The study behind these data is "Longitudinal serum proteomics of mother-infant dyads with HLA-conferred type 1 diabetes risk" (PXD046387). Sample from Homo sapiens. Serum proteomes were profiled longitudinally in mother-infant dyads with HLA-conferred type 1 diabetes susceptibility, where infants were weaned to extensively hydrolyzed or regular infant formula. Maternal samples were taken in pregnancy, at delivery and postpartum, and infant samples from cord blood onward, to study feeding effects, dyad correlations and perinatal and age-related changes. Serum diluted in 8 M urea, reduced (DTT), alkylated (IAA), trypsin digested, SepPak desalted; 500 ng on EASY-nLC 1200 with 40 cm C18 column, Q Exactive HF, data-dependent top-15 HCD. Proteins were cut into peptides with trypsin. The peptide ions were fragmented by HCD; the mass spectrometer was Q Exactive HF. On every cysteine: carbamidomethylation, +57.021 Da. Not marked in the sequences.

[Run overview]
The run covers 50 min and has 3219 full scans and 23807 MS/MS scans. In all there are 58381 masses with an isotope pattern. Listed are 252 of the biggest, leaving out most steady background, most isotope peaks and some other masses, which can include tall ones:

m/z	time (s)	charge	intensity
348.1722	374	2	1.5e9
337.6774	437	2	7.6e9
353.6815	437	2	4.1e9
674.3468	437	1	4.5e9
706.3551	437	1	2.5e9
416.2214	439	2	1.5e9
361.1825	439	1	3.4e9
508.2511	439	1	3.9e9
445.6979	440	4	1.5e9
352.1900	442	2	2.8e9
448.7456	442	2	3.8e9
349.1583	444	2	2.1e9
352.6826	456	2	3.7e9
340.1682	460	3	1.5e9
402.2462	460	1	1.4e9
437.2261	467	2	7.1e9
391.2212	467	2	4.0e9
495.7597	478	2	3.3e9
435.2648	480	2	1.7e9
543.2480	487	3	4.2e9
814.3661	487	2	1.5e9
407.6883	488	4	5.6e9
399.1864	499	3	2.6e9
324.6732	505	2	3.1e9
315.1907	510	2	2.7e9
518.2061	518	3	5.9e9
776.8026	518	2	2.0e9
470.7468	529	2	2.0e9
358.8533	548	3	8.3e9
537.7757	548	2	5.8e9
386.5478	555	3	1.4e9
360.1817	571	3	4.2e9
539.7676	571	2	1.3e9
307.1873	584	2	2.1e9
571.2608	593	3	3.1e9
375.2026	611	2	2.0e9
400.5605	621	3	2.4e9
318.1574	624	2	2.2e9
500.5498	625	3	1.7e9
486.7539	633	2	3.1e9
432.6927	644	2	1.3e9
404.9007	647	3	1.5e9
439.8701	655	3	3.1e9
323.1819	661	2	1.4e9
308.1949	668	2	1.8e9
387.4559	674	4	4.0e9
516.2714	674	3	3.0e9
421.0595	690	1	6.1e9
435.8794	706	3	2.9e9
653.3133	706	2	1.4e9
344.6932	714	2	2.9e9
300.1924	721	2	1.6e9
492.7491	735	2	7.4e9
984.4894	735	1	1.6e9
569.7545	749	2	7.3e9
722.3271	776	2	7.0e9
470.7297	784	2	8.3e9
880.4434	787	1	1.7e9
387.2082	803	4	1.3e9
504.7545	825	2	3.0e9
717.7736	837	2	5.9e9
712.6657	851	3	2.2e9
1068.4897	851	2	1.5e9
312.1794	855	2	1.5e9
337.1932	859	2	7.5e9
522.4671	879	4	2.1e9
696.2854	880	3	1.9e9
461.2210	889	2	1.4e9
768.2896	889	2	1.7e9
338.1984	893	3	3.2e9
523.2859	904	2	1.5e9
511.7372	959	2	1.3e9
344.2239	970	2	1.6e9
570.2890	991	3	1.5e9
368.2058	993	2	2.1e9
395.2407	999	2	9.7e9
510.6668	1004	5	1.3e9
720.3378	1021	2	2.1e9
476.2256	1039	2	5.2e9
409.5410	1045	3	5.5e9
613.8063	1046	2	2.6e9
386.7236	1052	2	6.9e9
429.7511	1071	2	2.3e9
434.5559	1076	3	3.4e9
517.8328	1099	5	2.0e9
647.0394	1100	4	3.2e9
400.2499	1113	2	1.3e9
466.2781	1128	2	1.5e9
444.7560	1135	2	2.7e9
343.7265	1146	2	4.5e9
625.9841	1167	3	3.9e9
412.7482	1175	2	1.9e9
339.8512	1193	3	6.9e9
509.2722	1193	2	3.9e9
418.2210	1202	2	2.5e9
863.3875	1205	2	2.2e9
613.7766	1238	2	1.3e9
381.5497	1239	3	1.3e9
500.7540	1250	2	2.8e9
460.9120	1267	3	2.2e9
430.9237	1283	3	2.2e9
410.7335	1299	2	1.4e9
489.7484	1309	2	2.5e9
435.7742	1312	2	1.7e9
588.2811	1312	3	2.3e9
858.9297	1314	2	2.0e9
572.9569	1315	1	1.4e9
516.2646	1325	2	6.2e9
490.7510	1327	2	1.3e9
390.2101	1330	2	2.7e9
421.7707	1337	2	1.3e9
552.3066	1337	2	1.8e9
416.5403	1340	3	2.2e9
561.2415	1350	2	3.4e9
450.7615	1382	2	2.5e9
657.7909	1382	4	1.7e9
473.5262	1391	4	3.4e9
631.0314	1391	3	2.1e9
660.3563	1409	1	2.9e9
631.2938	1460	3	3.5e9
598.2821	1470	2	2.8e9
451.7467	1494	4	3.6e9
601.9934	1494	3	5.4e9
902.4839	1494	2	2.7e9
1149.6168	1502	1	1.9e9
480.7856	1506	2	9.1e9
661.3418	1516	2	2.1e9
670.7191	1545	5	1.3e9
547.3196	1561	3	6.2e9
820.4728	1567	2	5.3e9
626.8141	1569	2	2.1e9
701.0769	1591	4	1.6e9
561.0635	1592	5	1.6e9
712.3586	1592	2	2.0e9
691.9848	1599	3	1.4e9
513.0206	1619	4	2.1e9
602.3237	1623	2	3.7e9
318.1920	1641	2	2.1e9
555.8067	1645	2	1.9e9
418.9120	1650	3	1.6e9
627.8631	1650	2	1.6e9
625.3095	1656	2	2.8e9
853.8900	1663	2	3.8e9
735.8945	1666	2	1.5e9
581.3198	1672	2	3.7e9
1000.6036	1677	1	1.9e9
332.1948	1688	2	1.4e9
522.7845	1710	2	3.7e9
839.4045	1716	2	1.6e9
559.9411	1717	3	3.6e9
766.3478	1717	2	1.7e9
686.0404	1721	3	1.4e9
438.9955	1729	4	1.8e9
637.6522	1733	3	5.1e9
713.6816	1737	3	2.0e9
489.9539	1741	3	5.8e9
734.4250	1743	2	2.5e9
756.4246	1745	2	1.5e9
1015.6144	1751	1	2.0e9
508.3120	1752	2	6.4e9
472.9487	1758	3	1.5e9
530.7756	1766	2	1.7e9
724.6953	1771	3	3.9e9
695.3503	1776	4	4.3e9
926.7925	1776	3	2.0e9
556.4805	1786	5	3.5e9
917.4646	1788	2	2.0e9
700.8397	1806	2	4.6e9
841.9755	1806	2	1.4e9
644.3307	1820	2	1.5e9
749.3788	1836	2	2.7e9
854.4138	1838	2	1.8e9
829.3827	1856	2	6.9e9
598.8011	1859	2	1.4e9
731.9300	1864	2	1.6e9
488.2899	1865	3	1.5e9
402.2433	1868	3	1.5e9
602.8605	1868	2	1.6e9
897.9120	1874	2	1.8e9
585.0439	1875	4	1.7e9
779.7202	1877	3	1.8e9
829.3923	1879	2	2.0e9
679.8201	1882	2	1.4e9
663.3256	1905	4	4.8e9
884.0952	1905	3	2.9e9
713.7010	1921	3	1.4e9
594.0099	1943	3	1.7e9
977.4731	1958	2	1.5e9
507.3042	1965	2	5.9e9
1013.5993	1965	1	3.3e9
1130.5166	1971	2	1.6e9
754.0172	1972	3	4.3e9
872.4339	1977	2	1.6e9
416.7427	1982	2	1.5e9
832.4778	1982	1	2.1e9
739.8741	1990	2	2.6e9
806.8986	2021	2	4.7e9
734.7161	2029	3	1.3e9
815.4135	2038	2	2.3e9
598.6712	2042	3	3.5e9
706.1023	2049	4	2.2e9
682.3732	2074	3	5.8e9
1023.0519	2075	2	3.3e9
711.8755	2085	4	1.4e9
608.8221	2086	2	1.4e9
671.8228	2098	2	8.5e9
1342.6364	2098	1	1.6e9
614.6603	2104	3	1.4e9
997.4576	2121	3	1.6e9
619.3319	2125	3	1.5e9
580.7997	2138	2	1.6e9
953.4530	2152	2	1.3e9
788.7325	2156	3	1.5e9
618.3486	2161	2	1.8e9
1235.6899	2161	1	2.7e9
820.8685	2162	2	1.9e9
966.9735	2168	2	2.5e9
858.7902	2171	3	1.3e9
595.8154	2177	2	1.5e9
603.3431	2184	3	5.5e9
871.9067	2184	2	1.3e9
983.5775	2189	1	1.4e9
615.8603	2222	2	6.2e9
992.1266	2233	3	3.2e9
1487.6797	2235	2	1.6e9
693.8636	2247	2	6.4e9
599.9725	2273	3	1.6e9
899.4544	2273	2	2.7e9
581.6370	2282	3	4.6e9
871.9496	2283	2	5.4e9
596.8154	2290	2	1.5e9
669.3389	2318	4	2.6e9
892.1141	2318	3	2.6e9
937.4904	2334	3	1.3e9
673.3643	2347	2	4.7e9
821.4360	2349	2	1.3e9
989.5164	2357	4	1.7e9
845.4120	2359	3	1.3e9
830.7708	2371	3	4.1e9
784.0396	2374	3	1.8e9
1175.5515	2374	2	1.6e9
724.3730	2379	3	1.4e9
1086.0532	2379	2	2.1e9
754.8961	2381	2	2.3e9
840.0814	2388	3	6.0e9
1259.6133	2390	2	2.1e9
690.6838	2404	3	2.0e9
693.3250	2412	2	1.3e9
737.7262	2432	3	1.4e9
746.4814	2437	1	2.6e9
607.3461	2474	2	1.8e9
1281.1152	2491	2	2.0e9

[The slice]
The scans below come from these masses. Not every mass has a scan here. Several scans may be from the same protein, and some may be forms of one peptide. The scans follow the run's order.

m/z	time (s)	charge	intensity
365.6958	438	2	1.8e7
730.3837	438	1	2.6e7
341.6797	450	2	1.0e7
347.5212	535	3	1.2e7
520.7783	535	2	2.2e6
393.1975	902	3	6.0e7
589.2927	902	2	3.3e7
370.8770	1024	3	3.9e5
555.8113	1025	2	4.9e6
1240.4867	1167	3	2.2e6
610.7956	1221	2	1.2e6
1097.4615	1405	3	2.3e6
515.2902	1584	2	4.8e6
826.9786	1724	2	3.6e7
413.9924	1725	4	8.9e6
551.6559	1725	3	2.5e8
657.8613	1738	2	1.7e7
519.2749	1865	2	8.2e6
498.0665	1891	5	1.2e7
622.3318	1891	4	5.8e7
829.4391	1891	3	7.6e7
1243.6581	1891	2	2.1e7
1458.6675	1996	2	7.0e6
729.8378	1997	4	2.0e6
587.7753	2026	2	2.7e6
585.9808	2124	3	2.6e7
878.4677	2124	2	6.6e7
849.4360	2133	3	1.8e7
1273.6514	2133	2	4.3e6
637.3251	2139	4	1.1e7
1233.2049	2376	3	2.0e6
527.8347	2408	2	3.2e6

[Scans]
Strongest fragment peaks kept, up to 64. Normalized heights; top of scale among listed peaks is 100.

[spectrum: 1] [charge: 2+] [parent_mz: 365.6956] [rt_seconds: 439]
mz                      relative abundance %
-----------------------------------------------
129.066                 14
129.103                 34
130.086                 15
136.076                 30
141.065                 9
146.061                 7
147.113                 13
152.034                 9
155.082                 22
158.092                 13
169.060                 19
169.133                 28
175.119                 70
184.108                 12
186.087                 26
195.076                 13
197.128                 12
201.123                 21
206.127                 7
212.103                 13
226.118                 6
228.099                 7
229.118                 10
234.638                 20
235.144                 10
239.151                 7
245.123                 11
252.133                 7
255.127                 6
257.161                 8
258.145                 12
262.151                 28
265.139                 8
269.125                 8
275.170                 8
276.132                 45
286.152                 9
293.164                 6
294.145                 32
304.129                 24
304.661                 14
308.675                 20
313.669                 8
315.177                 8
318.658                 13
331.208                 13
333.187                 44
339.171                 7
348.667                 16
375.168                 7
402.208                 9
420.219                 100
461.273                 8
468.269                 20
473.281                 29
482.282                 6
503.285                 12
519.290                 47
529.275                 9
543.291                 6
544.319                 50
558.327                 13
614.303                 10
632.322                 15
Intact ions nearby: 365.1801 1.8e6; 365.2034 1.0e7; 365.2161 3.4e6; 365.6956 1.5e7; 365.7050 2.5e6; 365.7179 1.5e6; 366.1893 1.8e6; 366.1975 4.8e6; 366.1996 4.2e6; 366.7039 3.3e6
Putative peptide: NPVSASR
Match confidence: near certain, 99%
From: Pregnancy-specific beta-1-glycoprotein 1 (PSG1, P11464) (or a close relative)
Assignments: [(420.219, "y(4)"), (175.119, "y(1)"), (519.290, "y(5)"), (333.187, "y(3)"), (294.145, "b(3)-NH3"), (262.151, "y(2)"), (308.675, "y(6)++"), (158.092, "y(1)-NH3"), (195.076, "b(2)-NH3"), (212.103, "b(2)"), (184.108, "a(2)"), (258.145, "internal-VSA"), (245.123, "y(2)-NH3"), (402.208, "y(4)-H2O"), (315.177, "y(3)-H2O"), (293.164, "b(3)-H2O")]

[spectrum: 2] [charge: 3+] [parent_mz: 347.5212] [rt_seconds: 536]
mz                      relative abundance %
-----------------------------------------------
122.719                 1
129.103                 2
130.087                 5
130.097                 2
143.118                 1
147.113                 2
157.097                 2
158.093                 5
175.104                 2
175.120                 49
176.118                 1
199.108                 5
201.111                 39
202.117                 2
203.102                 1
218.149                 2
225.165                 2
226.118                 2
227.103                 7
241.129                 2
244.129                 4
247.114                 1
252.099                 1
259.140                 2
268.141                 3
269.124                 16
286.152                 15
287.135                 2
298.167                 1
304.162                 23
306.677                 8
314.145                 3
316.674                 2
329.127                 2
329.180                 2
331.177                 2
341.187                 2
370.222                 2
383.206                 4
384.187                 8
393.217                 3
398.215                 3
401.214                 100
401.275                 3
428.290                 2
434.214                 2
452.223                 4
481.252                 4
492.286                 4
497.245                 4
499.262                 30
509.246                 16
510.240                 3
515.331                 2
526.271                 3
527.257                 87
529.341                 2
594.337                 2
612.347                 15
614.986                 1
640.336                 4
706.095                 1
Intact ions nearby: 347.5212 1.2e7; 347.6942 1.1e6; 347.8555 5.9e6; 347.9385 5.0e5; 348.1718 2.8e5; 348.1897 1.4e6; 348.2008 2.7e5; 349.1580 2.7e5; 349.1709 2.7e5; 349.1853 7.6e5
Putative peptide: ERPSGIPER
Match confidence: near certain, 99%
From: Immunoglobulin lambda variable 3-27 (IGLV3-27, P01718) (or a close relative)
Assignments: [(401.214, "y(3)"), (527.257, "b(5)"), (175.120, "y(1)"), (201.111, "y(3)++"), (499.262, "a(5)"), (304.162, "y(2)"), (269.124, "b(2)-NH3"), (509.246, "b(5)-H2O"), (612.347, "a(6)"), (286.152, "b(2)"), (384.187, "y(3)-NH3"), (227.103, "internal-PE"), (199.108, "internal-PE-CO"), (158.093, "y(1)-NH3"), (383.206, "b(3)"), (452.223, "b(4)-H2O"), (640.336, "b(6)"), (398.215, "internal-RPSG"), (268.141, "b(2)-H2O"), (287.135, "y(2)-NH3")]

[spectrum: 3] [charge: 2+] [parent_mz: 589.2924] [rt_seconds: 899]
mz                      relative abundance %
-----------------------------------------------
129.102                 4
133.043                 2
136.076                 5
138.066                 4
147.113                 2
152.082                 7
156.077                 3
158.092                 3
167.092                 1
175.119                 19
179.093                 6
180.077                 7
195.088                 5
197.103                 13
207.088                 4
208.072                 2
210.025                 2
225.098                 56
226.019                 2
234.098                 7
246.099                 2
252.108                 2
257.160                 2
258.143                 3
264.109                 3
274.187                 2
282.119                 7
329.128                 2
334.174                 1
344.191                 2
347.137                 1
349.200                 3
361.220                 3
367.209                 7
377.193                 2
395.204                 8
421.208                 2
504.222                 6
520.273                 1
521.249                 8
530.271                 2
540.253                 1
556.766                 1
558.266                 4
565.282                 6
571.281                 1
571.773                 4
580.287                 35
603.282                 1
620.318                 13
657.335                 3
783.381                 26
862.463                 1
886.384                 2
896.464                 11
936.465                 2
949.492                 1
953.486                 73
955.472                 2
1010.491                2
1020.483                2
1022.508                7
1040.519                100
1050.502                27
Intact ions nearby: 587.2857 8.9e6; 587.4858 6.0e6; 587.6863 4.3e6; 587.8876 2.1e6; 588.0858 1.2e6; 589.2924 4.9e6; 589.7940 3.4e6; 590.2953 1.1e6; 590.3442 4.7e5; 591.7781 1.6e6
Putative peptide: HSGLYVCSVR
Match confidence: near certain, 99%
From: Pregnancy-specific beta-1-glycoprotein 1 (PSG1, P11464) (or a close relative)
Assignments: [(1040.519, "y(9)"), (953.486, "y(8)"), (225.098, "b(2)"), (580.287, "precursor-H2O++"), (783.381, "y(6)"), (175.119, "y(1)"), (197.103, "a(2)"), (620.318, "y(5)"), (896.464, "y(7)"), (521.249, "y(4)"), (395.204, "b(4)"), (367.209, "a(4)"), (1022.508, "y(9)-H2O"), (282.119, "b(3)"), (504.222, "y(4)-NH3"), (136.076, "imm Y"), (207.088, "b(2)-H2O"), (558.266, "b(5)"), (361.220, "y(3)"), (264.109, "b(3)-H2O"), (158.092, "y(1)-NH3"), (657.335, "b(6)"), (258.143, "internal-SGL"), (530.271, "a(5)"), (936.465, "y(8)-NH3"), (329.128, "internal-VCS-H2O"), (377.193, "b(4)-H2O"), (274.187, "y(2)"), (886.384, "b(8)-H2O"), (421.208, "internal-SGLY"), (133.043, "imm C(cam)"), (257.160, "y(2)-NH3"), (344.191, "y(3)-NH3"), (334.174, "internal-GLY"), (540.253, "b(5)-H2O"), (347.137, "internal-VCS")]

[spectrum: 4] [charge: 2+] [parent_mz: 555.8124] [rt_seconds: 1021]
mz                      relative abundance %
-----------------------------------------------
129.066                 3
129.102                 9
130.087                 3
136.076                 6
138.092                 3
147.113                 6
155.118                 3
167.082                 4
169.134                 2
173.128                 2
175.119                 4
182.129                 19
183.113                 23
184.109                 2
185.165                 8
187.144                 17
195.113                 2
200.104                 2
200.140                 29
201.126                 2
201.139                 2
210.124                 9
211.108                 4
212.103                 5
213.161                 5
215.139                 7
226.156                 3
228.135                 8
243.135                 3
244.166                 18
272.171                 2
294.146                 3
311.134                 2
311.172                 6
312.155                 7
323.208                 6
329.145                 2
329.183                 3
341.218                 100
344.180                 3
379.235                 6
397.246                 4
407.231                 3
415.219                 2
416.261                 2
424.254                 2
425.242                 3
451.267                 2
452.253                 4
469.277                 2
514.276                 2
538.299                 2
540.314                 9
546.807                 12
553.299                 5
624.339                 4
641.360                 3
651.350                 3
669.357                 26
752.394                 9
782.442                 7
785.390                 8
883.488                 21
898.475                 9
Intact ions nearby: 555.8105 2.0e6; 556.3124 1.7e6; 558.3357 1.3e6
Putative peptide: QVTIEAQPPK
Match confidence: near certain, 99%
From: Pregnancy-specific beta-1-glycoprotein 7 (PSG7, Q13046) (or a close relative)
Assignments: [(341.218, "y(3)"), (200.140, "a(2)"), (669.357, "y(6)"), (883.488, "y(8)"), (244.166, "y(2)"), (187.144, "internal-TI-CO"), (546.807, "precursor-H2O++"), (210.124, "b(2)-H2O"), (540.314, "y(5)"), (129.102, "y(1)-H2O"), (752.394, "b(7)-H2O"), (228.135, "b(2)"), (215.139, "internal-TI"), (782.442, "y(7)"), (312.155, "b(3)-NH3"), (147.113, "y(1)"), (323.208, "y(3)-H2O"), (311.172, "b(3)-H2O"), (553.299, "b(5)-H2O"), (624.339, "b(6)-H2O"), (211.108, "b(2)-NH3"), (452.253, "y(4)-NH3"), (243.135, "internal-IE"), (130.087, "y(1)-NH3"), (651.350, "y(6)-H2O"), (344.180, "internal-TIE"), (226.156, "y(2)-H2O"), (425.242, "b(4)-NH3"), (329.183, "b(3)"), (415.219, "internal-TIEA"), (424.254, "b(4)-H2O"), (469.277, "y(4)"), (195.113, "internal-PP"), (311.134, "internal-EAQ-H2O"), (329.145, "internal-EAQ"), (451.267, "y(4)-H2O"), (200.104, "internal-AQ")]

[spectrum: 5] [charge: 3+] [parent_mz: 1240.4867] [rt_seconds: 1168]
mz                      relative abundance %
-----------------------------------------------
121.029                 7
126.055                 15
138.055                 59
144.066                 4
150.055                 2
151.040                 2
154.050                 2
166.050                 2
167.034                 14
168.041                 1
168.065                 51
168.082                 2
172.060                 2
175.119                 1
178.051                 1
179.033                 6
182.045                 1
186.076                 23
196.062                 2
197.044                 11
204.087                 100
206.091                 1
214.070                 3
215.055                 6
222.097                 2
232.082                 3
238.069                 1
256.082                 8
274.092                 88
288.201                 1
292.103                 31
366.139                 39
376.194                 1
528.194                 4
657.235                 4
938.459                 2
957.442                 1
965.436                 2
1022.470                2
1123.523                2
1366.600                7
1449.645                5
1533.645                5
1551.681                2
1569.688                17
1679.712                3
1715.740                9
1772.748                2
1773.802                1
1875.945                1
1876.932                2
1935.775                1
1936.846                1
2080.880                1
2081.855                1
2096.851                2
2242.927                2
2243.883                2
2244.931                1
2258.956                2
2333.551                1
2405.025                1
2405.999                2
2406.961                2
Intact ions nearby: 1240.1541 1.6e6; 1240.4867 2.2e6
Putative peptide: N[Glycan:HexNAc4Hex5Fuc1NeuAc2]ETGPYQCEIR isolated at M+2
Match confidence: very likely, 90%
From: Pregnancy-specific beta-1-glycoprotein 1 (PSG1, P11464) (or a close relative)
Assignments: [(204.087, "HexNAc"), (274.092, "NeuAc-H2O"), (138.055, "HexNAc fragment"), (168.065, "HexNAc-2H2O"), (366.139, "HexHexNAc"), (292.103, "NeuAc"), (186.076, "HexNAc-H2O"), (1569.688, "Y1"), (1715.740, "Y1+Fuc"), (1366.600, "Y0"), (528.194, "Hex2HexNAc"), (144.066, "HexNAc fragment"), (657.235, "HexHexNAcNeuAc"), (1022.470, "y(8)"), (2096.851, "Y4"), (965.436, "y(7)"), (1123.523, "y(9)"), (2258.956, "Y5"), (1772.748, "Y2"), (175.119, "y(1)"), (288.201, "y(2)")]

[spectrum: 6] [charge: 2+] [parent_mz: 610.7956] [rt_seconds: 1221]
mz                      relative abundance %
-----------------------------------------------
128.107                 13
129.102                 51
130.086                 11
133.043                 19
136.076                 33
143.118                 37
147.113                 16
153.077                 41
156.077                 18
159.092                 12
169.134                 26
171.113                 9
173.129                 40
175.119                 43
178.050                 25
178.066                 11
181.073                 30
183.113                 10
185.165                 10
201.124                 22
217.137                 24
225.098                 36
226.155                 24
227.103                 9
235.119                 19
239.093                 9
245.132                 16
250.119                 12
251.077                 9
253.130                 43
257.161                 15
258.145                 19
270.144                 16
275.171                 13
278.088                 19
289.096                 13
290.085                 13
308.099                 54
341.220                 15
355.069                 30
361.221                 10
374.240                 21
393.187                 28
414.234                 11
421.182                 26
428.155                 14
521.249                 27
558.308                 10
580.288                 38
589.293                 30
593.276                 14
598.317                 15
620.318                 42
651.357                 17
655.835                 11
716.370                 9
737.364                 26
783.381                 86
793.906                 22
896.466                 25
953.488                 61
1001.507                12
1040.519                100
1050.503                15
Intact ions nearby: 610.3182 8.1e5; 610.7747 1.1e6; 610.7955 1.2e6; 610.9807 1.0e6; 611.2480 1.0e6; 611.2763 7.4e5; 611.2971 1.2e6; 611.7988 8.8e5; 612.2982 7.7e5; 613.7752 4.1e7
Relative to scan 3, the neutral mass is about 43.01 Da heavier. Recurring here: scan 3's y(1), y(3), y(4), y(5), y(6), y(7), y(8) and y(9).
Putative peptide: [Carbamyl]-HSGLYVCSVR
Match confidence: very likely, 90%
From: Pregnancy-specific beta-1-glycoprotein 1 (PSG1, P11464) (or a close relative)
Assignments: [(1040.519, "y(9)"), (783.381, "y(6)"), (953.488, "y(8)"), (175.119, "y(1)"), (620.318, "y(5)"), (153.077, "a(1)"), (136.076, "imm Y"), (181.073, "b(1)"), (521.249, "y(4)"), (896.466, "y(7)"), (133.043, "imm C(cam)"), (258.145, "internal-SGL"), (257.161, "y(2)-NH3"), (361.221, "y(3)")]

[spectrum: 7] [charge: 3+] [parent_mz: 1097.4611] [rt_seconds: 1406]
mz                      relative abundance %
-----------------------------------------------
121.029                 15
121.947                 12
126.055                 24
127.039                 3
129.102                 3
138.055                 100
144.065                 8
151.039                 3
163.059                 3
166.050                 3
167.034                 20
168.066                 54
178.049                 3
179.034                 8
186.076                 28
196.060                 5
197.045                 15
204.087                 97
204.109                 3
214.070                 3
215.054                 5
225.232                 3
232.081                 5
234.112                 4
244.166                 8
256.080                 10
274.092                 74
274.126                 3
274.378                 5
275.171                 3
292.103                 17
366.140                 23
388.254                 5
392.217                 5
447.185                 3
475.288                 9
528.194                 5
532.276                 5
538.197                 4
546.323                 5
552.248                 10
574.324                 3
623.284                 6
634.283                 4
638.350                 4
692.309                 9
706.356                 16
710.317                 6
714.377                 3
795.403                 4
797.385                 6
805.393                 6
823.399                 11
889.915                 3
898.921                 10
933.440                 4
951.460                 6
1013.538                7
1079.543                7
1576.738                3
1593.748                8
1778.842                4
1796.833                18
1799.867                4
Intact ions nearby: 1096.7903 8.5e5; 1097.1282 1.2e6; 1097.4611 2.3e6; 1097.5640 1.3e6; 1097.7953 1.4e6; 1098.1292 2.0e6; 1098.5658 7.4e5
Putative peptide: unassigned

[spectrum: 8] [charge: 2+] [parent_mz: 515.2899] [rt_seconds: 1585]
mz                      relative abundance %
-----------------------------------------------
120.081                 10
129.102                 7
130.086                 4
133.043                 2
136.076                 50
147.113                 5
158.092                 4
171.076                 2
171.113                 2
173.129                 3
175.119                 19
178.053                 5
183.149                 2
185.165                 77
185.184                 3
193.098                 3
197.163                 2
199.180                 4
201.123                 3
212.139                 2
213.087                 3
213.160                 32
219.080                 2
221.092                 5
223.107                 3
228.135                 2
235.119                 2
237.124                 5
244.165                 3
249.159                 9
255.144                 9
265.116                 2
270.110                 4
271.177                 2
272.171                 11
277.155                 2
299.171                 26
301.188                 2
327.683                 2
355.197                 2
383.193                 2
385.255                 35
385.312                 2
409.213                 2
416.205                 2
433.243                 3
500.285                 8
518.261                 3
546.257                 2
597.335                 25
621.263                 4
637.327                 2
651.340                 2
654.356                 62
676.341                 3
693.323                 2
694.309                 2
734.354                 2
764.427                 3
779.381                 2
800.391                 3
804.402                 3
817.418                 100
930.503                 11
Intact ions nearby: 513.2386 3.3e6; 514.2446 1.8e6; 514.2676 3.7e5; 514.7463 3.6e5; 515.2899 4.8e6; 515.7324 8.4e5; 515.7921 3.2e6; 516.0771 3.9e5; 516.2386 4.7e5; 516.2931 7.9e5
Putative peptide: VLYGPDLPR
Match confidence: near certain, 99%
From: Pregnancy-specific beta-1-glycoprotein 1 (PSG1, P11464) (or a close relative)
Assignments: [(817.418, "y(7)"), (185.165, "a(2)"), (654.356, "y(6)"), (136.076, "imm Y"), (385.255, "y(3)"), (213.160, "b(2)"), (299.171, "y(5)++"), (597.335, "y(5)"), (175.119, "y(1)"), (930.503, "y(8)"), (272.171, "y(2)"), (249.159, "internal-LY-CO"), (255.144, "y(2)-NH3"), (500.285, "y(4)"), (221.092, "internal-YG"), (158.092, "y(1)-NH3"), (270.110, "internal-GPD"), (213.087, "internal-PD"), (800.391, "y(7)-NH3"), (193.098, "internal-YG-CO"), (433.243, "b(4)"), (327.683, "y(6)++"), (383.193, "internal-GPDL"), (277.155, "internal-LY"), (637.327, "y(6)-NH3"), (409.213, "y(7)++")]

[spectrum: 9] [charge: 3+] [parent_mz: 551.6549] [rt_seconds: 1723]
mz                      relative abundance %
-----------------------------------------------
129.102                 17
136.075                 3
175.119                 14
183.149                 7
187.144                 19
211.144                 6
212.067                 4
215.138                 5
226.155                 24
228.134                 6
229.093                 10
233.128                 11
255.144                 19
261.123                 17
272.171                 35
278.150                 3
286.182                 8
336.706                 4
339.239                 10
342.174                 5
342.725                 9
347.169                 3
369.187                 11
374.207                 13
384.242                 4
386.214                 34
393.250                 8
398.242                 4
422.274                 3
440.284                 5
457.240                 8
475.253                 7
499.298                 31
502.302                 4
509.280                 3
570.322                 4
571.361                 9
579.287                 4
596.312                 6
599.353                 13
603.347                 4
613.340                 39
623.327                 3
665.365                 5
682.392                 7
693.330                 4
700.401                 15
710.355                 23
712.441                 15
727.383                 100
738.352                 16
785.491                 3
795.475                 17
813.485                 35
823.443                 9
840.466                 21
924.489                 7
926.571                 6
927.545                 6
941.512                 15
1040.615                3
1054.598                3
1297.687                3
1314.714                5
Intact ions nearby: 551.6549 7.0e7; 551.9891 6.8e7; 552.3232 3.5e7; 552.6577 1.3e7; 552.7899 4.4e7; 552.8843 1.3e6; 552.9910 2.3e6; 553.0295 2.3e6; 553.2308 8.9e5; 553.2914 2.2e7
Putative peptide: LPKPYITINNLNPR
Match confidence: near certain, 99%
From: Pregnancy-specific beta-1-glycoprotein 1 (PSG1, P11464) (or a close relative)
Assignments: [(727.383, "y(6)"), (613.340, "y(5)"), (272.171, "y(2)"), (813.485, "b(7)"), (386.214, "y(3)"), (499.298, "y(4)"), (226.155, "internal-PK"), (710.355, "y(6)-NH3"), (840.466, "y(7)"), (187.144, "internal-IT-CO"), (255.144, "y(2)-NH3"), (261.123, "internal-PY"), (795.475, "b(7)-H2O"), (700.401, "internal-PKPYIT"), (712.441, "b(6)"), (941.512, "y(8)"), (175.119, "y(1)"), (599.353, "b(5)"), (374.207, "internal-PYI"), (233.128, "internal-PY-CO"), (369.187, "y(3)-NH3"), (339.239, "b(3)"), (229.093, "internal-NN"), (823.443, "y(7)-NH3"), (571.361, "a(5)"), (475.253, "internal-PYIT"), (924.489, "y(8)-NH3"), (682.392, "b(12)-H2O++"), (183.149, "a(2)"), (926.571, "b(8)"), (596.312, "y(5)-NH3"), (228.134, "internal-IN"), (211.144, "b(2)"), (342.174, "internal-INN"), (1314.714, "y(11)"), (215.138, "internal-IT"), (502.302, "internal-KPYI"), (398.242, "b(7)-H2O++"), (136.075, "imm Y"), (1297.687, "y(11)-NH3"), (785.491, "a(7)"), (1054.598, "y(9)"), (1040.615, "b(9)")]

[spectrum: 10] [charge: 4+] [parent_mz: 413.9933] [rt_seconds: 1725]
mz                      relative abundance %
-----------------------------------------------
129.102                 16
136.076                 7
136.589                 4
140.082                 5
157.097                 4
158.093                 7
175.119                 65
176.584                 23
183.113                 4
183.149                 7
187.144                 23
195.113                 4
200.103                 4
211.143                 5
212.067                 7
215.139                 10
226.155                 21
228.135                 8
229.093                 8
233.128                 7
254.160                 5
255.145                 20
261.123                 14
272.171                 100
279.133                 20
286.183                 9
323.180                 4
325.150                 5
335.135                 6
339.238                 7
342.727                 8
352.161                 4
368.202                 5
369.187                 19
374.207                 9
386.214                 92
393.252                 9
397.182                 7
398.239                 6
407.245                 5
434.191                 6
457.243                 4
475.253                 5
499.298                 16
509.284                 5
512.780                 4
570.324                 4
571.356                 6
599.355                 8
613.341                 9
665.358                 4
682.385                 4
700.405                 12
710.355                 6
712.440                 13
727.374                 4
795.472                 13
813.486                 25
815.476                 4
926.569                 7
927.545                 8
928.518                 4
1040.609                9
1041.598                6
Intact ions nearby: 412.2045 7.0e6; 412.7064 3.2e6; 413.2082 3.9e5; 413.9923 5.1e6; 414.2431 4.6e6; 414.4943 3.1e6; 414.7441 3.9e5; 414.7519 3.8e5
The same neutral mass as scan 9, in a different charge state and at about the same time. The peaks in common include that scan's b(7), b(8), b(9), y(1), y(2), y(3), y(4) and y(5).
Putative peptide: LPKPYITINNLNPR
Match confidence: near certain, 99%
From: Pregnancy-specific beta-1-glycoprotein 1 (PSG1, P11464) (or a close relative)
Assignments: [(272.171, "y(2)"), (386.214, "y(3)"), (175.119, "y(1)"), (813.486, "b(7)"), (187.144, "internal-IT-CO"), (226.155, "internal-PK"), (255.145, "y(2)-NH3"), (369.187, "y(3)-NH3"), (499.298, "y(4)"), (261.123, "internal-PY"), (795.472, "b(7)-H2O"), (712.440, "b(6)"), (700.405, "internal-PKPYIT"), (215.139, "internal-IT"), (613.341, "y(5)"), (1040.609, "b(9)"), (374.207, "internal-PYI"), (229.093, "internal-NN"), (228.135, "internal-IN"), (599.355, "b(5)"), (926.569, "b(8)"), (233.128, "internal-PY-CO"), (136.076, "imm Y"), (339.238, "b(3)"), (158.093, "y(1)-NH3"), (183.149, "a(2)"), (710.355, "y(6)-NH3"), (398.239, "b(7)-H2O++"), (571.356, "a(5)"), (368.202, "y(3)-H2O"), (475.253, "internal-PYIT"), (211.143, "b(2)"), (254.160, "y(2)-H2O"), (407.245, "b(7)++"), (682.385, "b(12)-H2O++"), (136.589, "y(2)++")]

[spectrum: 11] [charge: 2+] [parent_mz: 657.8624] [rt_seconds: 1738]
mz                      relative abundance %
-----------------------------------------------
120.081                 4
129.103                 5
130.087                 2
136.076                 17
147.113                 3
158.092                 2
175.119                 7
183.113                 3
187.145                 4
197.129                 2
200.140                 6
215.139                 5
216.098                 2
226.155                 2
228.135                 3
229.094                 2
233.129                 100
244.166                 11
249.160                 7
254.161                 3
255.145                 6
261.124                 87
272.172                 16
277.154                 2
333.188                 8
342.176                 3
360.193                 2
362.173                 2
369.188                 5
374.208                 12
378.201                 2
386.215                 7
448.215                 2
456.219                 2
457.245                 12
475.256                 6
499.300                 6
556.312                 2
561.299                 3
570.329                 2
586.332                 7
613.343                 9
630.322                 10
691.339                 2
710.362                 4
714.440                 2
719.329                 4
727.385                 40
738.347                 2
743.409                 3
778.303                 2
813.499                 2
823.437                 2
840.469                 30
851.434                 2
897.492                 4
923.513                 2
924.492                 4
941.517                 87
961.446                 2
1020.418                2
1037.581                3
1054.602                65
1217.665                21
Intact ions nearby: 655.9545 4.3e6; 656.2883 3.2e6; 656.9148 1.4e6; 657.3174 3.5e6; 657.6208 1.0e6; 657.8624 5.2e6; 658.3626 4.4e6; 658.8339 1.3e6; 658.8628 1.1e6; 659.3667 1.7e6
Relative to scan 9, the neutral mass is about 338.23 Da lighter. The peaks in common include that scan's y(2), y(3), y(4), y(5), y(6), y(7), y(8) and y(9). Moved by the same mass: that scan's b(5) to 261.124 (b(2) here), b(6) to 374.208 (b(3) here), b(7) to 475.256 (b(4) here).
Putative peptide: PYITINNLNPR
Match confidence: near certain, 99%
From: Pregnancy-specific beta-1-glycoprotein 1 (PSG1, P11464) (or a close relative)
Assignments: [(233.129, "a(2)"), (261.124, "b(2)"), (941.517, "y(8)"), (1054.602, "y(9)"), (727.385, "y(6)"), (840.469, "y(7)"), (1217.665, "y(10)"), (136.076, "imm Y"), (272.172, "y(2)"), (374.208, "b(3)"), (457.245, "b(4)-H2O"), (613.343, "y(5)"), (386.215, "y(3)"), (175.119, "y(1)"), (249.160, "internal-YI-CO"), (475.256, "b(4)"), (499.300, "y(4)"), (255.145, "y(2)-NH3"), (200.140, "internal-IN-CO"), (215.139, "internal-IT"), (369.188, "y(3)-NH3"), (187.145, "internal-IT-CO"), (924.492, "y(8)-NH3"), (710.362, "y(6)-NH3"), (1037.581, "y(9)-NH3"), (254.161, "y(2)-H2O"), (228.135, "internal-IN"), (342.176, "internal-INN"), (277.154, "internal-YI"), (360.193, "internal-YIT-H2O"), (823.437, "y(7)-NH3"), (229.094, "internal-NN"), (570.329, "b(5)-H2O"), (158.092, "y(1)-NH3"), (923.513, "y(8)-H2O"), (456.219, "internal-NNLN"), (197.129, "internal-IT-H2O"), (378.201, "internal-YIT")]

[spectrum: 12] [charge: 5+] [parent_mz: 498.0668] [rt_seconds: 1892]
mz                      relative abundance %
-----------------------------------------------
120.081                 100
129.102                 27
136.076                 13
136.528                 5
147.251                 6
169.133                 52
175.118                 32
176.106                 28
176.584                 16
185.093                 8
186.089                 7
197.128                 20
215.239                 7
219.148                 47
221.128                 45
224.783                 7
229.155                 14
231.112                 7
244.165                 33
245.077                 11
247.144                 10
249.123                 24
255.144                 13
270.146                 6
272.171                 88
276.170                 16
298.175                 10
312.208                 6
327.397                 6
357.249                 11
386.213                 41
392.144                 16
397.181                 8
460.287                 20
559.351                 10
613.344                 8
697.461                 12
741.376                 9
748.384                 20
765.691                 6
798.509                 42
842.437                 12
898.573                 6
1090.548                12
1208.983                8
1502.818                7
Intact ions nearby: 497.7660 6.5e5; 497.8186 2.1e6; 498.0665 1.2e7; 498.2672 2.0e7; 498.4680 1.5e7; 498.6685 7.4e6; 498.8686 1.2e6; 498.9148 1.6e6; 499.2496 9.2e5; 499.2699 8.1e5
Putative peptide: FTFTLHLETPKPSISSSNLNPR
Match confidence: very likely, 90%
From: Pregnancy-specific beta-1-glycoprotein 1 (PSG1, P11464) (or a close relative)
Assignments: [(120.081, "imm F"), (272.171, "y(2)"), (221.128, "a(2)"), (386.213, "y(3)"), (175.118, "y(1)"), (249.123, "b(2)"), (255.144, "y(2)-NH3"), (1090.548, "b(9)"), (298.175, "internal-PSI"), (613.344, "y(5)"), (185.093, "internal-PS"), (231.112, "b(2)-H2O")]

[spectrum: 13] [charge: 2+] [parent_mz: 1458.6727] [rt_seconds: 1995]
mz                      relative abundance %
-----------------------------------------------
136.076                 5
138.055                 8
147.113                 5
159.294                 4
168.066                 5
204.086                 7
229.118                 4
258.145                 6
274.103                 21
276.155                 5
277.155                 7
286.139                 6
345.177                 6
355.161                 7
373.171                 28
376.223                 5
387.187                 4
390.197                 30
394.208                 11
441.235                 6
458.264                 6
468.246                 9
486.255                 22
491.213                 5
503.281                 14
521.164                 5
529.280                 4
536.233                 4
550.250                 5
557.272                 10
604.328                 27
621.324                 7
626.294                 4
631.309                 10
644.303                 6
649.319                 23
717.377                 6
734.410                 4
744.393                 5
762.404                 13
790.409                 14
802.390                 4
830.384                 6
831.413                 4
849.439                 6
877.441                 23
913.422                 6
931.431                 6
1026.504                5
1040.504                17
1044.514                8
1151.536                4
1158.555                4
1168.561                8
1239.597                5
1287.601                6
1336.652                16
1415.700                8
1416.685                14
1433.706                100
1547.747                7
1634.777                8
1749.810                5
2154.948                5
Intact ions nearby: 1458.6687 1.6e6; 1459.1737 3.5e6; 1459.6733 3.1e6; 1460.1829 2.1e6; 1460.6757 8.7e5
Putative peptide: SGEVLYLSCSADSNPPAQYSWTINEK
Match confidence: near certain, 99%
From: Pregnancy-specific beta-1-glycoprotein 1 (PSG1, P11464)
Assignments: [(1433.706, "y(12)"), (390.197, "y(3)"), (373.171, "b(4)"), (604.328, "y(5)"), (877.441, "y(7)"), (649.319, "b(6)"), (486.255, "b(5)"), (274.103, "b(3)"), (1040.504, "y(8)"), (1336.652, "y(11)"), (790.409, "y(6)"), (503.281, "y(4)"), (1416.685, "y(12)-NH3"), (762.404, "b(7)"), (394.208, "internal-PPAQ"), (557.272, "internal-PPAQY"), (631.309, "b(6)-H2O"), (468.246, "b(5)-H2O"), (1168.561, "y(9)"), (1415.700, "y(12)-H2O"), (1634.777, "y(14)"), (1547.747, "y(13)"), (277.155, "internal-LY"), (355.161, "b(4)-H2O"), (621.324, "a(6)"), (644.303, "internal-PPAQYS"), (286.139, "internal-GEV"), (849.439, "b(8)"), (345.177, "a(4)"), (258.145, "y(2)-H2O"), (276.155, "y(2)"), (1749.810, "y(15)"), (1239.597, "y(10)"), (2154.948, "y(19)"), (376.223, "internal-VLY"), (147.113, "y(1)"), (136.076, "imm Y"), (744.393, "b(7)-H2O"), (229.118, "internal-EV"), (1151.536, "y(9)-NH3"), (734.410, "a(7)")]

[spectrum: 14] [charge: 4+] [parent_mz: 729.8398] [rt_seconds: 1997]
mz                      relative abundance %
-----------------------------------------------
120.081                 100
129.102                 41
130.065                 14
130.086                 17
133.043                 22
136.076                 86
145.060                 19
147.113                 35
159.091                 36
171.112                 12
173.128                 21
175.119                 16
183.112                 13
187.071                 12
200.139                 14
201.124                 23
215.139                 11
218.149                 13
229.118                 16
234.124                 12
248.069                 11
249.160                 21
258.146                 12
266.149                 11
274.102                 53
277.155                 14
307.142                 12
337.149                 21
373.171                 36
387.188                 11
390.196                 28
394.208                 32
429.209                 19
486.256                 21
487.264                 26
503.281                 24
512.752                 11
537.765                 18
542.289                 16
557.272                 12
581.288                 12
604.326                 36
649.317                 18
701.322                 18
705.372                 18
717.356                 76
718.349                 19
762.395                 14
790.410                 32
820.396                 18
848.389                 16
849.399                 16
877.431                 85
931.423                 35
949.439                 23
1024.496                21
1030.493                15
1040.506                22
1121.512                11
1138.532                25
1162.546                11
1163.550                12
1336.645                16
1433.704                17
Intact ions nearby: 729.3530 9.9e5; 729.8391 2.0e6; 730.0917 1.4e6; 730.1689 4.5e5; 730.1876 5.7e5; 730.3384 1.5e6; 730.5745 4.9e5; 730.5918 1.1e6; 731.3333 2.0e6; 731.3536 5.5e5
Same neutral mass as scan 13, in a different charge state and at about the same time. Recurring here: scan 13's y(3), y(4), y(5), y(6), y(7), y(8), y(11) and y(12).
Putative peptide: SGEVLYLSCSADSNPPAQYSWTINEK
Match confidence: near certain, 99%
From: Pregnancy-specific beta-1-glycoprotein 1 (PSG1, P11464)
Assignments: [(136.076, "imm Y"), (877.431, "y(7)"), (717.356, "y(12)++"), (274.102, "b(3)"), (129.102, "y(1)-H2O"), (159.091, "imm W"), (373.171, "b(4)"), (604.326, "y(5)"), (147.113, "y(1)"), (394.208, "internal-PPAQ"), (790.410, "y(6)"), (390.196, "y(3)"), (503.281, "y(4)"), (201.124, "internal-LS"), (1040.506, "y(8)"), (133.043, "imm C(cam)"), (486.256, "b(5)"), (173.128, "internal-LS-CO"), (249.160, "internal-LY-CO"), (145.060, "b(2)"), (649.317, "b(6)"), (130.086, "y(1)-NH3"), (1433.704, "y(12)"), (1336.645, "y(11)"), (229.118, "internal-EV"), (762.395, "b(7)"), (277.155, "internal-LY"), (183.112, "internal-LS-H2O"), (258.146, "y(2)-H2O"), (187.071, "internal-GE"), (557.272, "internal-PPAQY"), (215.139, "internal-TI"), (387.188, "y(6)-NH3++"), (266.149, "internal-PPA"), (248.069, "internal-SC")]

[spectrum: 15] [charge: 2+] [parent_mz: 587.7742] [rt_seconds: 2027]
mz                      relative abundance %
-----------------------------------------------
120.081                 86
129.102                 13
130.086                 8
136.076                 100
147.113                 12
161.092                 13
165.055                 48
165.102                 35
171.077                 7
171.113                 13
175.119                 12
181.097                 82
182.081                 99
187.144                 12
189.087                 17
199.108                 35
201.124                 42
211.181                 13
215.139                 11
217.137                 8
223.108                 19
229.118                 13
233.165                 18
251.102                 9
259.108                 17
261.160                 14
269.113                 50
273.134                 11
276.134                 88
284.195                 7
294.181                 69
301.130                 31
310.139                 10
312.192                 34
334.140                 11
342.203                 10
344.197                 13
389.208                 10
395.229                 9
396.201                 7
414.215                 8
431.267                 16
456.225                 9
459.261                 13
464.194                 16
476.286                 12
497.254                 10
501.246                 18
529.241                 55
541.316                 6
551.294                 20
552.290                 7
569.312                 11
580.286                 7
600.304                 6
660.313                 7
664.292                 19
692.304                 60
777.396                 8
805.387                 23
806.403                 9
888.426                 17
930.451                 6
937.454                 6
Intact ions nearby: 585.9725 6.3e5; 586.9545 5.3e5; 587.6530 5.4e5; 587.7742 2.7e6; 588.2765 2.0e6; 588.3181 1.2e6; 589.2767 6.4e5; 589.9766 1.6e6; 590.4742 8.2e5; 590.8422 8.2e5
Putative peptide: DLYHYITSY
Match confidence: near certain, 99%
From: Pregnancy-specific beta-1-glycoprotein 1 (PSG1, P11464) (or a close relative)
Assignments: [(136.076, "imm Y"), (182.081, "y(1)"), (692.304, "b(5)"), (529.241, "b(4)"), (269.113, "y(2)"), (201.124, "a(2)"), (805.387, "b(6)"), (501.246, "a(4)"), (888.426, "b(7)-H2O"), (464.194, "internal-YHY"), (229.118, "b(2)"), (251.102, "y(2)-H2O"), (777.396, "a(6)"), (414.215, "internal-LYH")]

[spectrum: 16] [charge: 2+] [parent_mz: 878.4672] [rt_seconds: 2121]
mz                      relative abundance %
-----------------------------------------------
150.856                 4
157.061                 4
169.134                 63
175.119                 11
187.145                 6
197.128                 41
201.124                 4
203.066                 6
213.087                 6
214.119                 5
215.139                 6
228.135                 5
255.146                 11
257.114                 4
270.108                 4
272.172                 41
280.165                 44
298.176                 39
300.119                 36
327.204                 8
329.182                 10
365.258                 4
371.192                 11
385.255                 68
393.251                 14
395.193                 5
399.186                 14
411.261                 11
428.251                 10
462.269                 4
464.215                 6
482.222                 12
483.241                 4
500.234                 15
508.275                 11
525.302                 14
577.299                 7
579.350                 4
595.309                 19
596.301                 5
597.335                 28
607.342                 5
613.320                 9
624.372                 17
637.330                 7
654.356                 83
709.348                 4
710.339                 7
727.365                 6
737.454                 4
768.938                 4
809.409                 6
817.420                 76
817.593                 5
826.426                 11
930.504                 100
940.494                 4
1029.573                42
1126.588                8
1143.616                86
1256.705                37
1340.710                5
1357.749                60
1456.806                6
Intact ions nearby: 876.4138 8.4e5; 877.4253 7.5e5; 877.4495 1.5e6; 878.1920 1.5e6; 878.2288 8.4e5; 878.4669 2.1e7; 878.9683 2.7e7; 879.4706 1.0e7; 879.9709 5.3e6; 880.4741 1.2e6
Compared with scan 8, this peptide measures about 726.35 Da heavier. The peaks in common include that scan's y(1), y(2), y(3), y(5), y(6), y(7) and y(8).
Putative peptide: SDPVTLNVLYGPDLPR
Match confidence: near certain, 99%
From: Pregnancy-specific beta-1-glycoprotein 1 (PSG1, P11464) (or a close relative)
Assignments: [(930.504, "y(8)"), (1143.616, "y(10)"), (654.356, "y(6)"), (817.420, "y(7)"), (385.255, "y(3)"), (169.134, "internal-PV-CO"), (1357.749, "y(12)"), (280.165, "internal-PVT-H2O"), (1029.573, "y(9)"), (272.172, "y(2)"), (197.128, "internal-PV"), (298.176, "internal-PVT"), (1256.705, "y(11)"), (300.119, "b(3)"), (597.335, "y(5)"), (595.309, "b(6)-H2O"), (624.372, "internal-PVTLNV"), (500.234, "b(5)"), (399.186, "b(4)"), (525.302, "internal-PVTLN"), (482.222, "b(5)-H2O"), (371.192, "a(4)"), (175.119, "y(1)"), (255.146, "y(2)-NH3"), (411.261, "internal-PVTL"), (826.426, "b(8)"), (428.251, "internal-VTLN"), (329.182, "internal-TLN"), (613.320, "b(6)"), (1126.588, "y(10)-NH3"), (327.204, "internal-LNV"), (710.339, "b(7)-NH3"), (637.330, "y(6)-NH3"), (1456.806, "y(13)"), (809.409, "b(8)-NH3"), (187.145, "internal-TL-CO"), (727.365, "b(7)"), (203.066, "b(2)"), (213.087, "internal-DP"), (215.139, "internal-TL"), (228.135, "internal-LN"), (214.119, "internal-NV"), (1340.710, "y(12)-NH3"), (709.348, "b(7)-H2O"), (201.124, "internal-VT"), (270.108, "internal-GPD")]

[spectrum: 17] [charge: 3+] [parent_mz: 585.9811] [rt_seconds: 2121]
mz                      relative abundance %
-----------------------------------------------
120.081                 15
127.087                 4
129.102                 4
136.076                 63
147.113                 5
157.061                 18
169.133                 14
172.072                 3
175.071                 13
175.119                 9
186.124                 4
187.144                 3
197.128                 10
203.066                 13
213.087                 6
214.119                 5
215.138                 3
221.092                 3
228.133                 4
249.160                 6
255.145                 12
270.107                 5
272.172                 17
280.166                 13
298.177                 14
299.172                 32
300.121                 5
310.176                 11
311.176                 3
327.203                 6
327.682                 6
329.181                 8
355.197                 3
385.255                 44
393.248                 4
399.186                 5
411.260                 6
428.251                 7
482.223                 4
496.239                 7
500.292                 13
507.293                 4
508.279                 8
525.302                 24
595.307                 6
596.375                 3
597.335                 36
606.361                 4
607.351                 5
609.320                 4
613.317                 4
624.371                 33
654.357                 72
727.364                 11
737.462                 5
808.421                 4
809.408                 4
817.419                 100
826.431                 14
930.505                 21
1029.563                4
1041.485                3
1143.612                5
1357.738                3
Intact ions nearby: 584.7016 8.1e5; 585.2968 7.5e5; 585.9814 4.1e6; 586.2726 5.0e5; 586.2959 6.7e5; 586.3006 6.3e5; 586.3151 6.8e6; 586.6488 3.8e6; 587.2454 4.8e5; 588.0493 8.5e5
Same neutral mass as scan 16, at another charge and at about the same time. Recurring here: scan 16's y(3), y(5), y(6), y(7), y(8), y(9), y(10) and y(12).
Putative peptide: SDPVTLNVLYGPDLPR
Match confidence: near certain, 99%
From: Pregnancy-specific beta-1-glycoprotein 1 (PSG1, P11464) (or a close relative)
Assignments: [(817.419, "y(7)"), (654.357, "y(6)"), (136.076, "imm Y"), (385.255, "y(3)"), (597.335, "y(5)"), (624.371, "internal-PVTLNV"), (299.172, "y(5)++"), (525.302, "internal-PVTLN"), (930.505, "y(8)"), (272.172, "y(2)"), (298.177, "internal-PVT"), (826.431, "b(8)"), (169.133, "internal-PV-CO"), (203.066, "b(2)"), (175.071, "a(2)"), (280.166, "internal-PVT-H2O"), (255.145, "y(2)-NH3"), (727.364, "b(7)"), (197.128, "internal-PV"), (175.119, "y(1)"), (329.181, "internal-TLN"), (428.251, "internal-VTLN"), (327.203, "internal-LNV"), (411.260, "internal-PVTL"), (213.087, "internal-DP"), (327.682, "y(6)++"), (595.307, "b(6)-H2O"), (270.107, "internal-GPD"), (399.186, "b(4)"), (1143.612, "y(10)"), (300.121, "b(3)"), (214.119, "internal-NV"), (228.133, "internal-LN"), (186.124, "internal-NV-CO"), (613.317, "b(6)"), (809.408, "b(8)-NH3"), (482.223, "b(5)-H2O"), (808.421, "b(8)-H2O"), (1029.563, "y(9)"), (221.092, "internal-YG"), (187.144, "internal-TL-CO"), (1357.738, "y(12)"), (215.138, "internal-TL")]

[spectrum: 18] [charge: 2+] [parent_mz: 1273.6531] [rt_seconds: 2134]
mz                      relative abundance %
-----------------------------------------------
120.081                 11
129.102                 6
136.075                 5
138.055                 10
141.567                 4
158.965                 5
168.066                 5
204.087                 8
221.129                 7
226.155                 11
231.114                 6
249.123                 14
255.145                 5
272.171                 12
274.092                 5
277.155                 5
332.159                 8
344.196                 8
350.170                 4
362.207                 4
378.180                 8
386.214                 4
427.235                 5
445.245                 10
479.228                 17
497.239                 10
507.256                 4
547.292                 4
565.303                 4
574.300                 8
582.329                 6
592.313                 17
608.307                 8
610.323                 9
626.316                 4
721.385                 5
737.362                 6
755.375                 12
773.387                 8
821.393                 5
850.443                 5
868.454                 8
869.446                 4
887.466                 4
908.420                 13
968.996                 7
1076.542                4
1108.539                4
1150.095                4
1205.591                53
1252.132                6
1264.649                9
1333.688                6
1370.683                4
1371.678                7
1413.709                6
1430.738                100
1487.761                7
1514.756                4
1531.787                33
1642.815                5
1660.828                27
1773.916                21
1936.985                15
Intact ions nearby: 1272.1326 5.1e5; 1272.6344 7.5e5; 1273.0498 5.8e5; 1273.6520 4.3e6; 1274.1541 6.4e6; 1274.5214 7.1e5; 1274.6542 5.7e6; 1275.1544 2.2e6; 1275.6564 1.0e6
Putative peptide: FTFTLYLETPKPSISSSNFNPR
Match confidence: near certain, 99%
From: Pregnancy-specific beta-1-glycoprotein 7 (PSG7, Q13046)
Assignments: [(1430.738, "y(13)"), (1205.591, "y(11)"), (1531.787, "y(14)"), (1660.828, "y(15)"), (1773.916, "y(16)"), (479.228, "b(4)-H2O"), (592.313, "b(5)-H2O"), (1936.985, "y(17)"), (249.123, "b(2)"), (908.420, "y(8)"), (755.375, "b(6)-H2O"), (272.171, "y(2)"), (226.155, "internal-PK"), (120.081, "imm F"), (497.239, "b(4)"), (1264.649, "precursor-H2O++"), (610.323, "b(5)"), (378.180, "b(3)-H2O"), (773.387, "b(6)"), (332.159, "internal-TFT-H2O"), (344.196, "internal-FTL-H2O"), (868.454, "b(7)-H2O"), (221.129, "a(2)"), (968.996, "y(17)++"), (582.329, "a(5)"), (231.114, "b(2)-H2O"), (1333.688, "y(12)"), (1413.709, "y(13)-NH3"), (1642.815, "y(15)-H2O"), (821.393, "y(7)"), (255.145, "y(2)-NH3"), (277.155, "internal-LY"), (136.075, "imm Y"), (887.466, "y(16)++"), (362.207, "internal-FTL"), (350.170, "internal-TFT"), (1514.756, "y(14)-NH3"), (1108.539, "y(10)"), (386.214, "y(3)")]

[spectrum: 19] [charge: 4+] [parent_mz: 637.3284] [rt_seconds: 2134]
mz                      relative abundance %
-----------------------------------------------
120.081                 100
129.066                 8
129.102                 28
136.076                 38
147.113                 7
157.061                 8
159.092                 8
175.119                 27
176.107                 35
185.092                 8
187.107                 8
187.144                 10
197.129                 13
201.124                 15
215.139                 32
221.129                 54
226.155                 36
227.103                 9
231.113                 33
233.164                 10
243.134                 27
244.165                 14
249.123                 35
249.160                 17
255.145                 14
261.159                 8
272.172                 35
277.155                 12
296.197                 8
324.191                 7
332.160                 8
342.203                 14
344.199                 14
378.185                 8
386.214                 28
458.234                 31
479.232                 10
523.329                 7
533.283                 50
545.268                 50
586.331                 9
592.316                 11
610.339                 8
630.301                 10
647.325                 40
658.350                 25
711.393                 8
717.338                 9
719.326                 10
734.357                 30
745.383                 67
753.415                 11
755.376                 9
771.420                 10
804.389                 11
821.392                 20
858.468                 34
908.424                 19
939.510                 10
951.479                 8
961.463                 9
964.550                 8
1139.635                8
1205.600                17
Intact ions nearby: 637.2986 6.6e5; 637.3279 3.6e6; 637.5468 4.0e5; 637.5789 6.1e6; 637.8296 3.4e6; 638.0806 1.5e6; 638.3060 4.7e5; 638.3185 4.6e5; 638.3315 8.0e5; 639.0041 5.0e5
The same neutral mass as scan 18, at another charge and at about the same time. The peaks in common include that scan's b(2), y(2), y(3), y(7), y(8) and y(11).
Putative peptide: FTFTLYLETPKPSISSSNFNPR
Match confidence: very likely, 90%
From: Pregnancy-specific beta-1-glycoprotein 7 (PSG7, Q13046)
Assignments: [(120.081, "imm F"), (221.129, "a(2)"), (533.283, "y(4)"), (647.325, "y(5)"), (136.076, "imm Y"), (226.155, "internal-PK"), (272.172, "y(2)"), (249.123, "b(2)"), (231.113, "b(2)-H2O"), (215.139, "internal-TL"), (734.357, "y(6)"), (386.214, "y(3)"), (175.119, "y(1)"), (243.134, "internal-LE"), (821.392, "y(7)"), (908.424, "y(8)"), (1205.600, "y(11)"), (249.160, "internal-LY-CO"), (201.124, "internal-SI"), (255.145, "y(2)-NH3"), (197.129, "internal-TL-H2O"), (277.155, "internal-LY"), (592.316, "b(5)-H2O"), (187.144, "internal-TL-CO"), (630.301, "y(5)-NH3"), (479.232, "b(4)-H2O"), (717.338, "y(6)-NH3"), (755.376, "b(6)-H2O"), (378.185, "b(3)-H2O"), (185.092, "internal-PS")]

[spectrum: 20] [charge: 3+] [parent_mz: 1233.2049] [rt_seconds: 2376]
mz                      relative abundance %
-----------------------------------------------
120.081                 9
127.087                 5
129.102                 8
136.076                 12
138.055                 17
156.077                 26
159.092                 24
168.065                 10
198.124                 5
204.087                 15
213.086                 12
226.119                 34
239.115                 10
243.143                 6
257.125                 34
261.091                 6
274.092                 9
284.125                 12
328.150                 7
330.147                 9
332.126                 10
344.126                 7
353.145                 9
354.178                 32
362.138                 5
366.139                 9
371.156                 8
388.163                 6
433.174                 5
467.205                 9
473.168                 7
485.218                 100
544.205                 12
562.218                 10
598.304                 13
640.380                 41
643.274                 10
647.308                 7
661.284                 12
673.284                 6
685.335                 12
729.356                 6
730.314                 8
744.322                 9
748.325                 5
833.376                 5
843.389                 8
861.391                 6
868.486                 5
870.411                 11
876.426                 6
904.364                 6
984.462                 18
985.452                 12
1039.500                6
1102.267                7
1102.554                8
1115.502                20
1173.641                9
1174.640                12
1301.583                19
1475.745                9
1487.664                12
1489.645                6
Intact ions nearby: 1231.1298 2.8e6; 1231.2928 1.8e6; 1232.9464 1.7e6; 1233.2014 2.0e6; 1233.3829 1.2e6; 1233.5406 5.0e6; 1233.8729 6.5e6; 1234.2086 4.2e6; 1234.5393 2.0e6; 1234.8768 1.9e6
Putative peptide: ETMEAVSLTCDPETPDASYLWWMNGQSLPMTH
Match confidence: near certain, 99%
From: Pregnancy-specific beta-1-glycoprotein 1 (PSG1, P11464)
Assignments: [(485.218, "y(4)"), (257.125, "y(2)"), (156.077, "y(1)"), (159.092, "imm W"), (1115.502, "y(10)"), (1301.583, "y(11)"), (984.462, "y(9)"), (598.304, "y(5)"), (136.076, "imm Y"), (1487.664, "y(12)"), (284.125, "internal-PDA"), (544.205, "b(5)-H2O"), (213.086, "b(2)-H2O"), (685.335, "y(6)"), (661.284, "b(6)"), (870.411, "y(8)"), (562.218, "b(5)"), (332.126, "internal-MEA"), (239.115, "y(2)-H2O"), (643.274, "b(6)-H2O"), (330.147, "internal-PMT"), (744.322, "y(12)++"), (467.205, "y(4)-H2O"), (730.314, "b(7)-H2O"), (371.156, "internal-PDAS"), (843.389, "b(8)-H2O"), (328.150, "internal-PET"), (473.168, "b(4)-H2O"), (344.126, "b(3)-H2O"), (647.308, "internal-PDASYL"), (388.163, "y(3)"), (261.091, "internal-ME"), (861.391, "b(8)"), (433.174, "internal-TMEA"), (748.325, "b(7)"), (362.138, "b(3)")]

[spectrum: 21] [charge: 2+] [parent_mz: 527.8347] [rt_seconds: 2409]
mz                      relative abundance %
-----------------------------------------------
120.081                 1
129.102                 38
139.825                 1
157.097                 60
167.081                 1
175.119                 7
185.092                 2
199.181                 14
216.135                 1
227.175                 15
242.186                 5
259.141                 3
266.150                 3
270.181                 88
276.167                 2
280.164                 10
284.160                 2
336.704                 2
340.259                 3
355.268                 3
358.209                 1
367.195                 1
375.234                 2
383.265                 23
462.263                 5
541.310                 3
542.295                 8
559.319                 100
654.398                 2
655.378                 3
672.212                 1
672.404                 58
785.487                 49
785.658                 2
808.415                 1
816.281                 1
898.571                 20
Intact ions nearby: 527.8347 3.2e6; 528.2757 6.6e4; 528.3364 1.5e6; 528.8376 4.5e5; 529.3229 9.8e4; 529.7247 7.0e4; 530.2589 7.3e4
Putative peptide: [Carbamyl]-ILILPSVTR
Match confidence: very likely, 90%
From: Pregnancy-specific beta-1-glycoprotein 1 (PSG1, P11464) (or a close relative)
Assignments: [(559.319, "y(5)"), (270.181, "b(2)"), (157.097, "b(1)"), (672.404, "y(6)"), (785.487, "y(7)"), (129.102, "a(1)"), (383.265, "b(3)"), (898.571, "y(8)"), (227.175, "internal-LI"), (199.181, "internal-LI-CO"), (280.164, "y(5)++"), (542.295, "y(5)-NH3"), (175.119, "y(1)"), (242.186, "a(2)"), (462.263, "y(4)"), (355.268, "a(3)"), (340.259, "internal-LIL"), (266.150, "internal-PSV-H2O"), (655.378, "y(6)-NH3"), (541.310, "y(5)-H2O"), (259.141, "y(2)-NH3"), (185.092, "internal-PS"), (654.398, "y(6)-H2O"), (284.160, "internal-PSV"), (336.704, "y(6)++"), (375.234, "y(3)"), (276.167, "y(2)"), (167.081, "internal-PS-H2O"), (358.209, "y(3)-NH3")]

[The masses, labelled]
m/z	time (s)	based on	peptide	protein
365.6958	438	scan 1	NPVSASR	PSG1 (or a close relative)
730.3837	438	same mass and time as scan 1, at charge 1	NPVSASR	PSG1 (or a close relative)
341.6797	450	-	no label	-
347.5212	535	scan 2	ERPSGIPER	IGLV3-27 (or a close relative)
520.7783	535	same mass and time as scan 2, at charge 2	ERPSGIPER	IGLV3-27 (or a close relative)
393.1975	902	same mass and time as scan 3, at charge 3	HSGLYVCSVR	PSG1 (or a close relative)
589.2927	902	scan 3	HSGLYVCSVR	PSG1 (or a close relative)
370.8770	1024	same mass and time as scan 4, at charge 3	QVTIEAQPPK	PSG7 (or a close relative)
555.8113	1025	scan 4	QVTIEAQPPK	PSG7 (or a close relative)
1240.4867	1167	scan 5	N[Glycan:HexNAc4Hex5Fuc1NeuAc2]ETGPYQCEIR isolated at M+2	PSG1 (or a close relative)
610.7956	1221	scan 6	[Carbamyl]-HSGLYVCSVR	PSG1 (or a close relative)
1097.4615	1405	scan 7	no label	-
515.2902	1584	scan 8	VLYGPDLPR	PSG1 (or a close relative)
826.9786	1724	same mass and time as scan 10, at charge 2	LPKPYITINNLNPR	PSG1 (or a close relative)
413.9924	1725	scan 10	LPKPYITINNLNPR	PSG1 (or a close relative)
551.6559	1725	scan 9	LPKPYITINNLNPR	PSG1 (or a close relative)
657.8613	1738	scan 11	PYITINNLNPR	PSG1 (or a close relative)
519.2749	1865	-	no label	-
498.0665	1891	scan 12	FTFTLHLETPKPSISSSNLNPR	PSG1 (or a close relative)
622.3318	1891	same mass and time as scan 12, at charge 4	FTFTLHLETPKPSISSSNLNPR	PSG1 (or a close relative)
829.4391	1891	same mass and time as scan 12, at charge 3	FTFTLHLETPKPSISSSNLNPR	PSG1 (or a close relative)
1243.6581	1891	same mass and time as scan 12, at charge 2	FTFTLHLETPKPSISSSNLNPR	PSG1 (or a close relative)
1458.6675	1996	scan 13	SGEVLYLSCSADSNPPAQYSWTINEK	PSG1
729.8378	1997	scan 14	SGEVLYLSCSADSNPPAQYSWTINEK	PSG1
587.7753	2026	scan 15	DLYHYITSY	PSG1 (or a close relative)
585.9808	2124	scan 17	SDPVTLNVLYGPDLPR	PSG1 (or a close relative)
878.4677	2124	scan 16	SDPVTLNVLYGPDLPR	PSG1 (or a close relative)
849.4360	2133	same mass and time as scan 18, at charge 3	FTFTLYLETPKPSISSSNFNPR	PSG7
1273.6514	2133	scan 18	FTFTLYLETPKPSISSSNFNPR	PSG7
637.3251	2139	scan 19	FTFTLYLETPKPSISSSNFNPR	PSG7
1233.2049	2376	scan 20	ETMEAVSLTCDPETPDASYLWWMNGQSLPMTH	PSG1
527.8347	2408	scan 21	[Carbamyl]-ILILPSVTR	PSG1 (or a close relative)

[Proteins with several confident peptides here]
- Scans 1, 3, 5, 6, 8, 9, 10, 11, 12, 13, 14, 15, 16, 17, 20 and 21: 12 peptides of Pregnancy-specific beta-1-glycoprotein 1 (PSG1, P11464). These scans cover residues 74-82, 138-191, 221-227, 239-252, 294-313, 321-336, 346-371 and 388-397 of its 419 residues. 10 of the peptides could also come from a close relative.
- Scans 4, 18 and 19: 2 peptides of Pregnancy-specific beta-1-glycoprotein 7 (PSG7, Q13046). These scans cover residues 35-44 and 138-159 of its 419 residues. 1 of the peptides could also come from a close relative.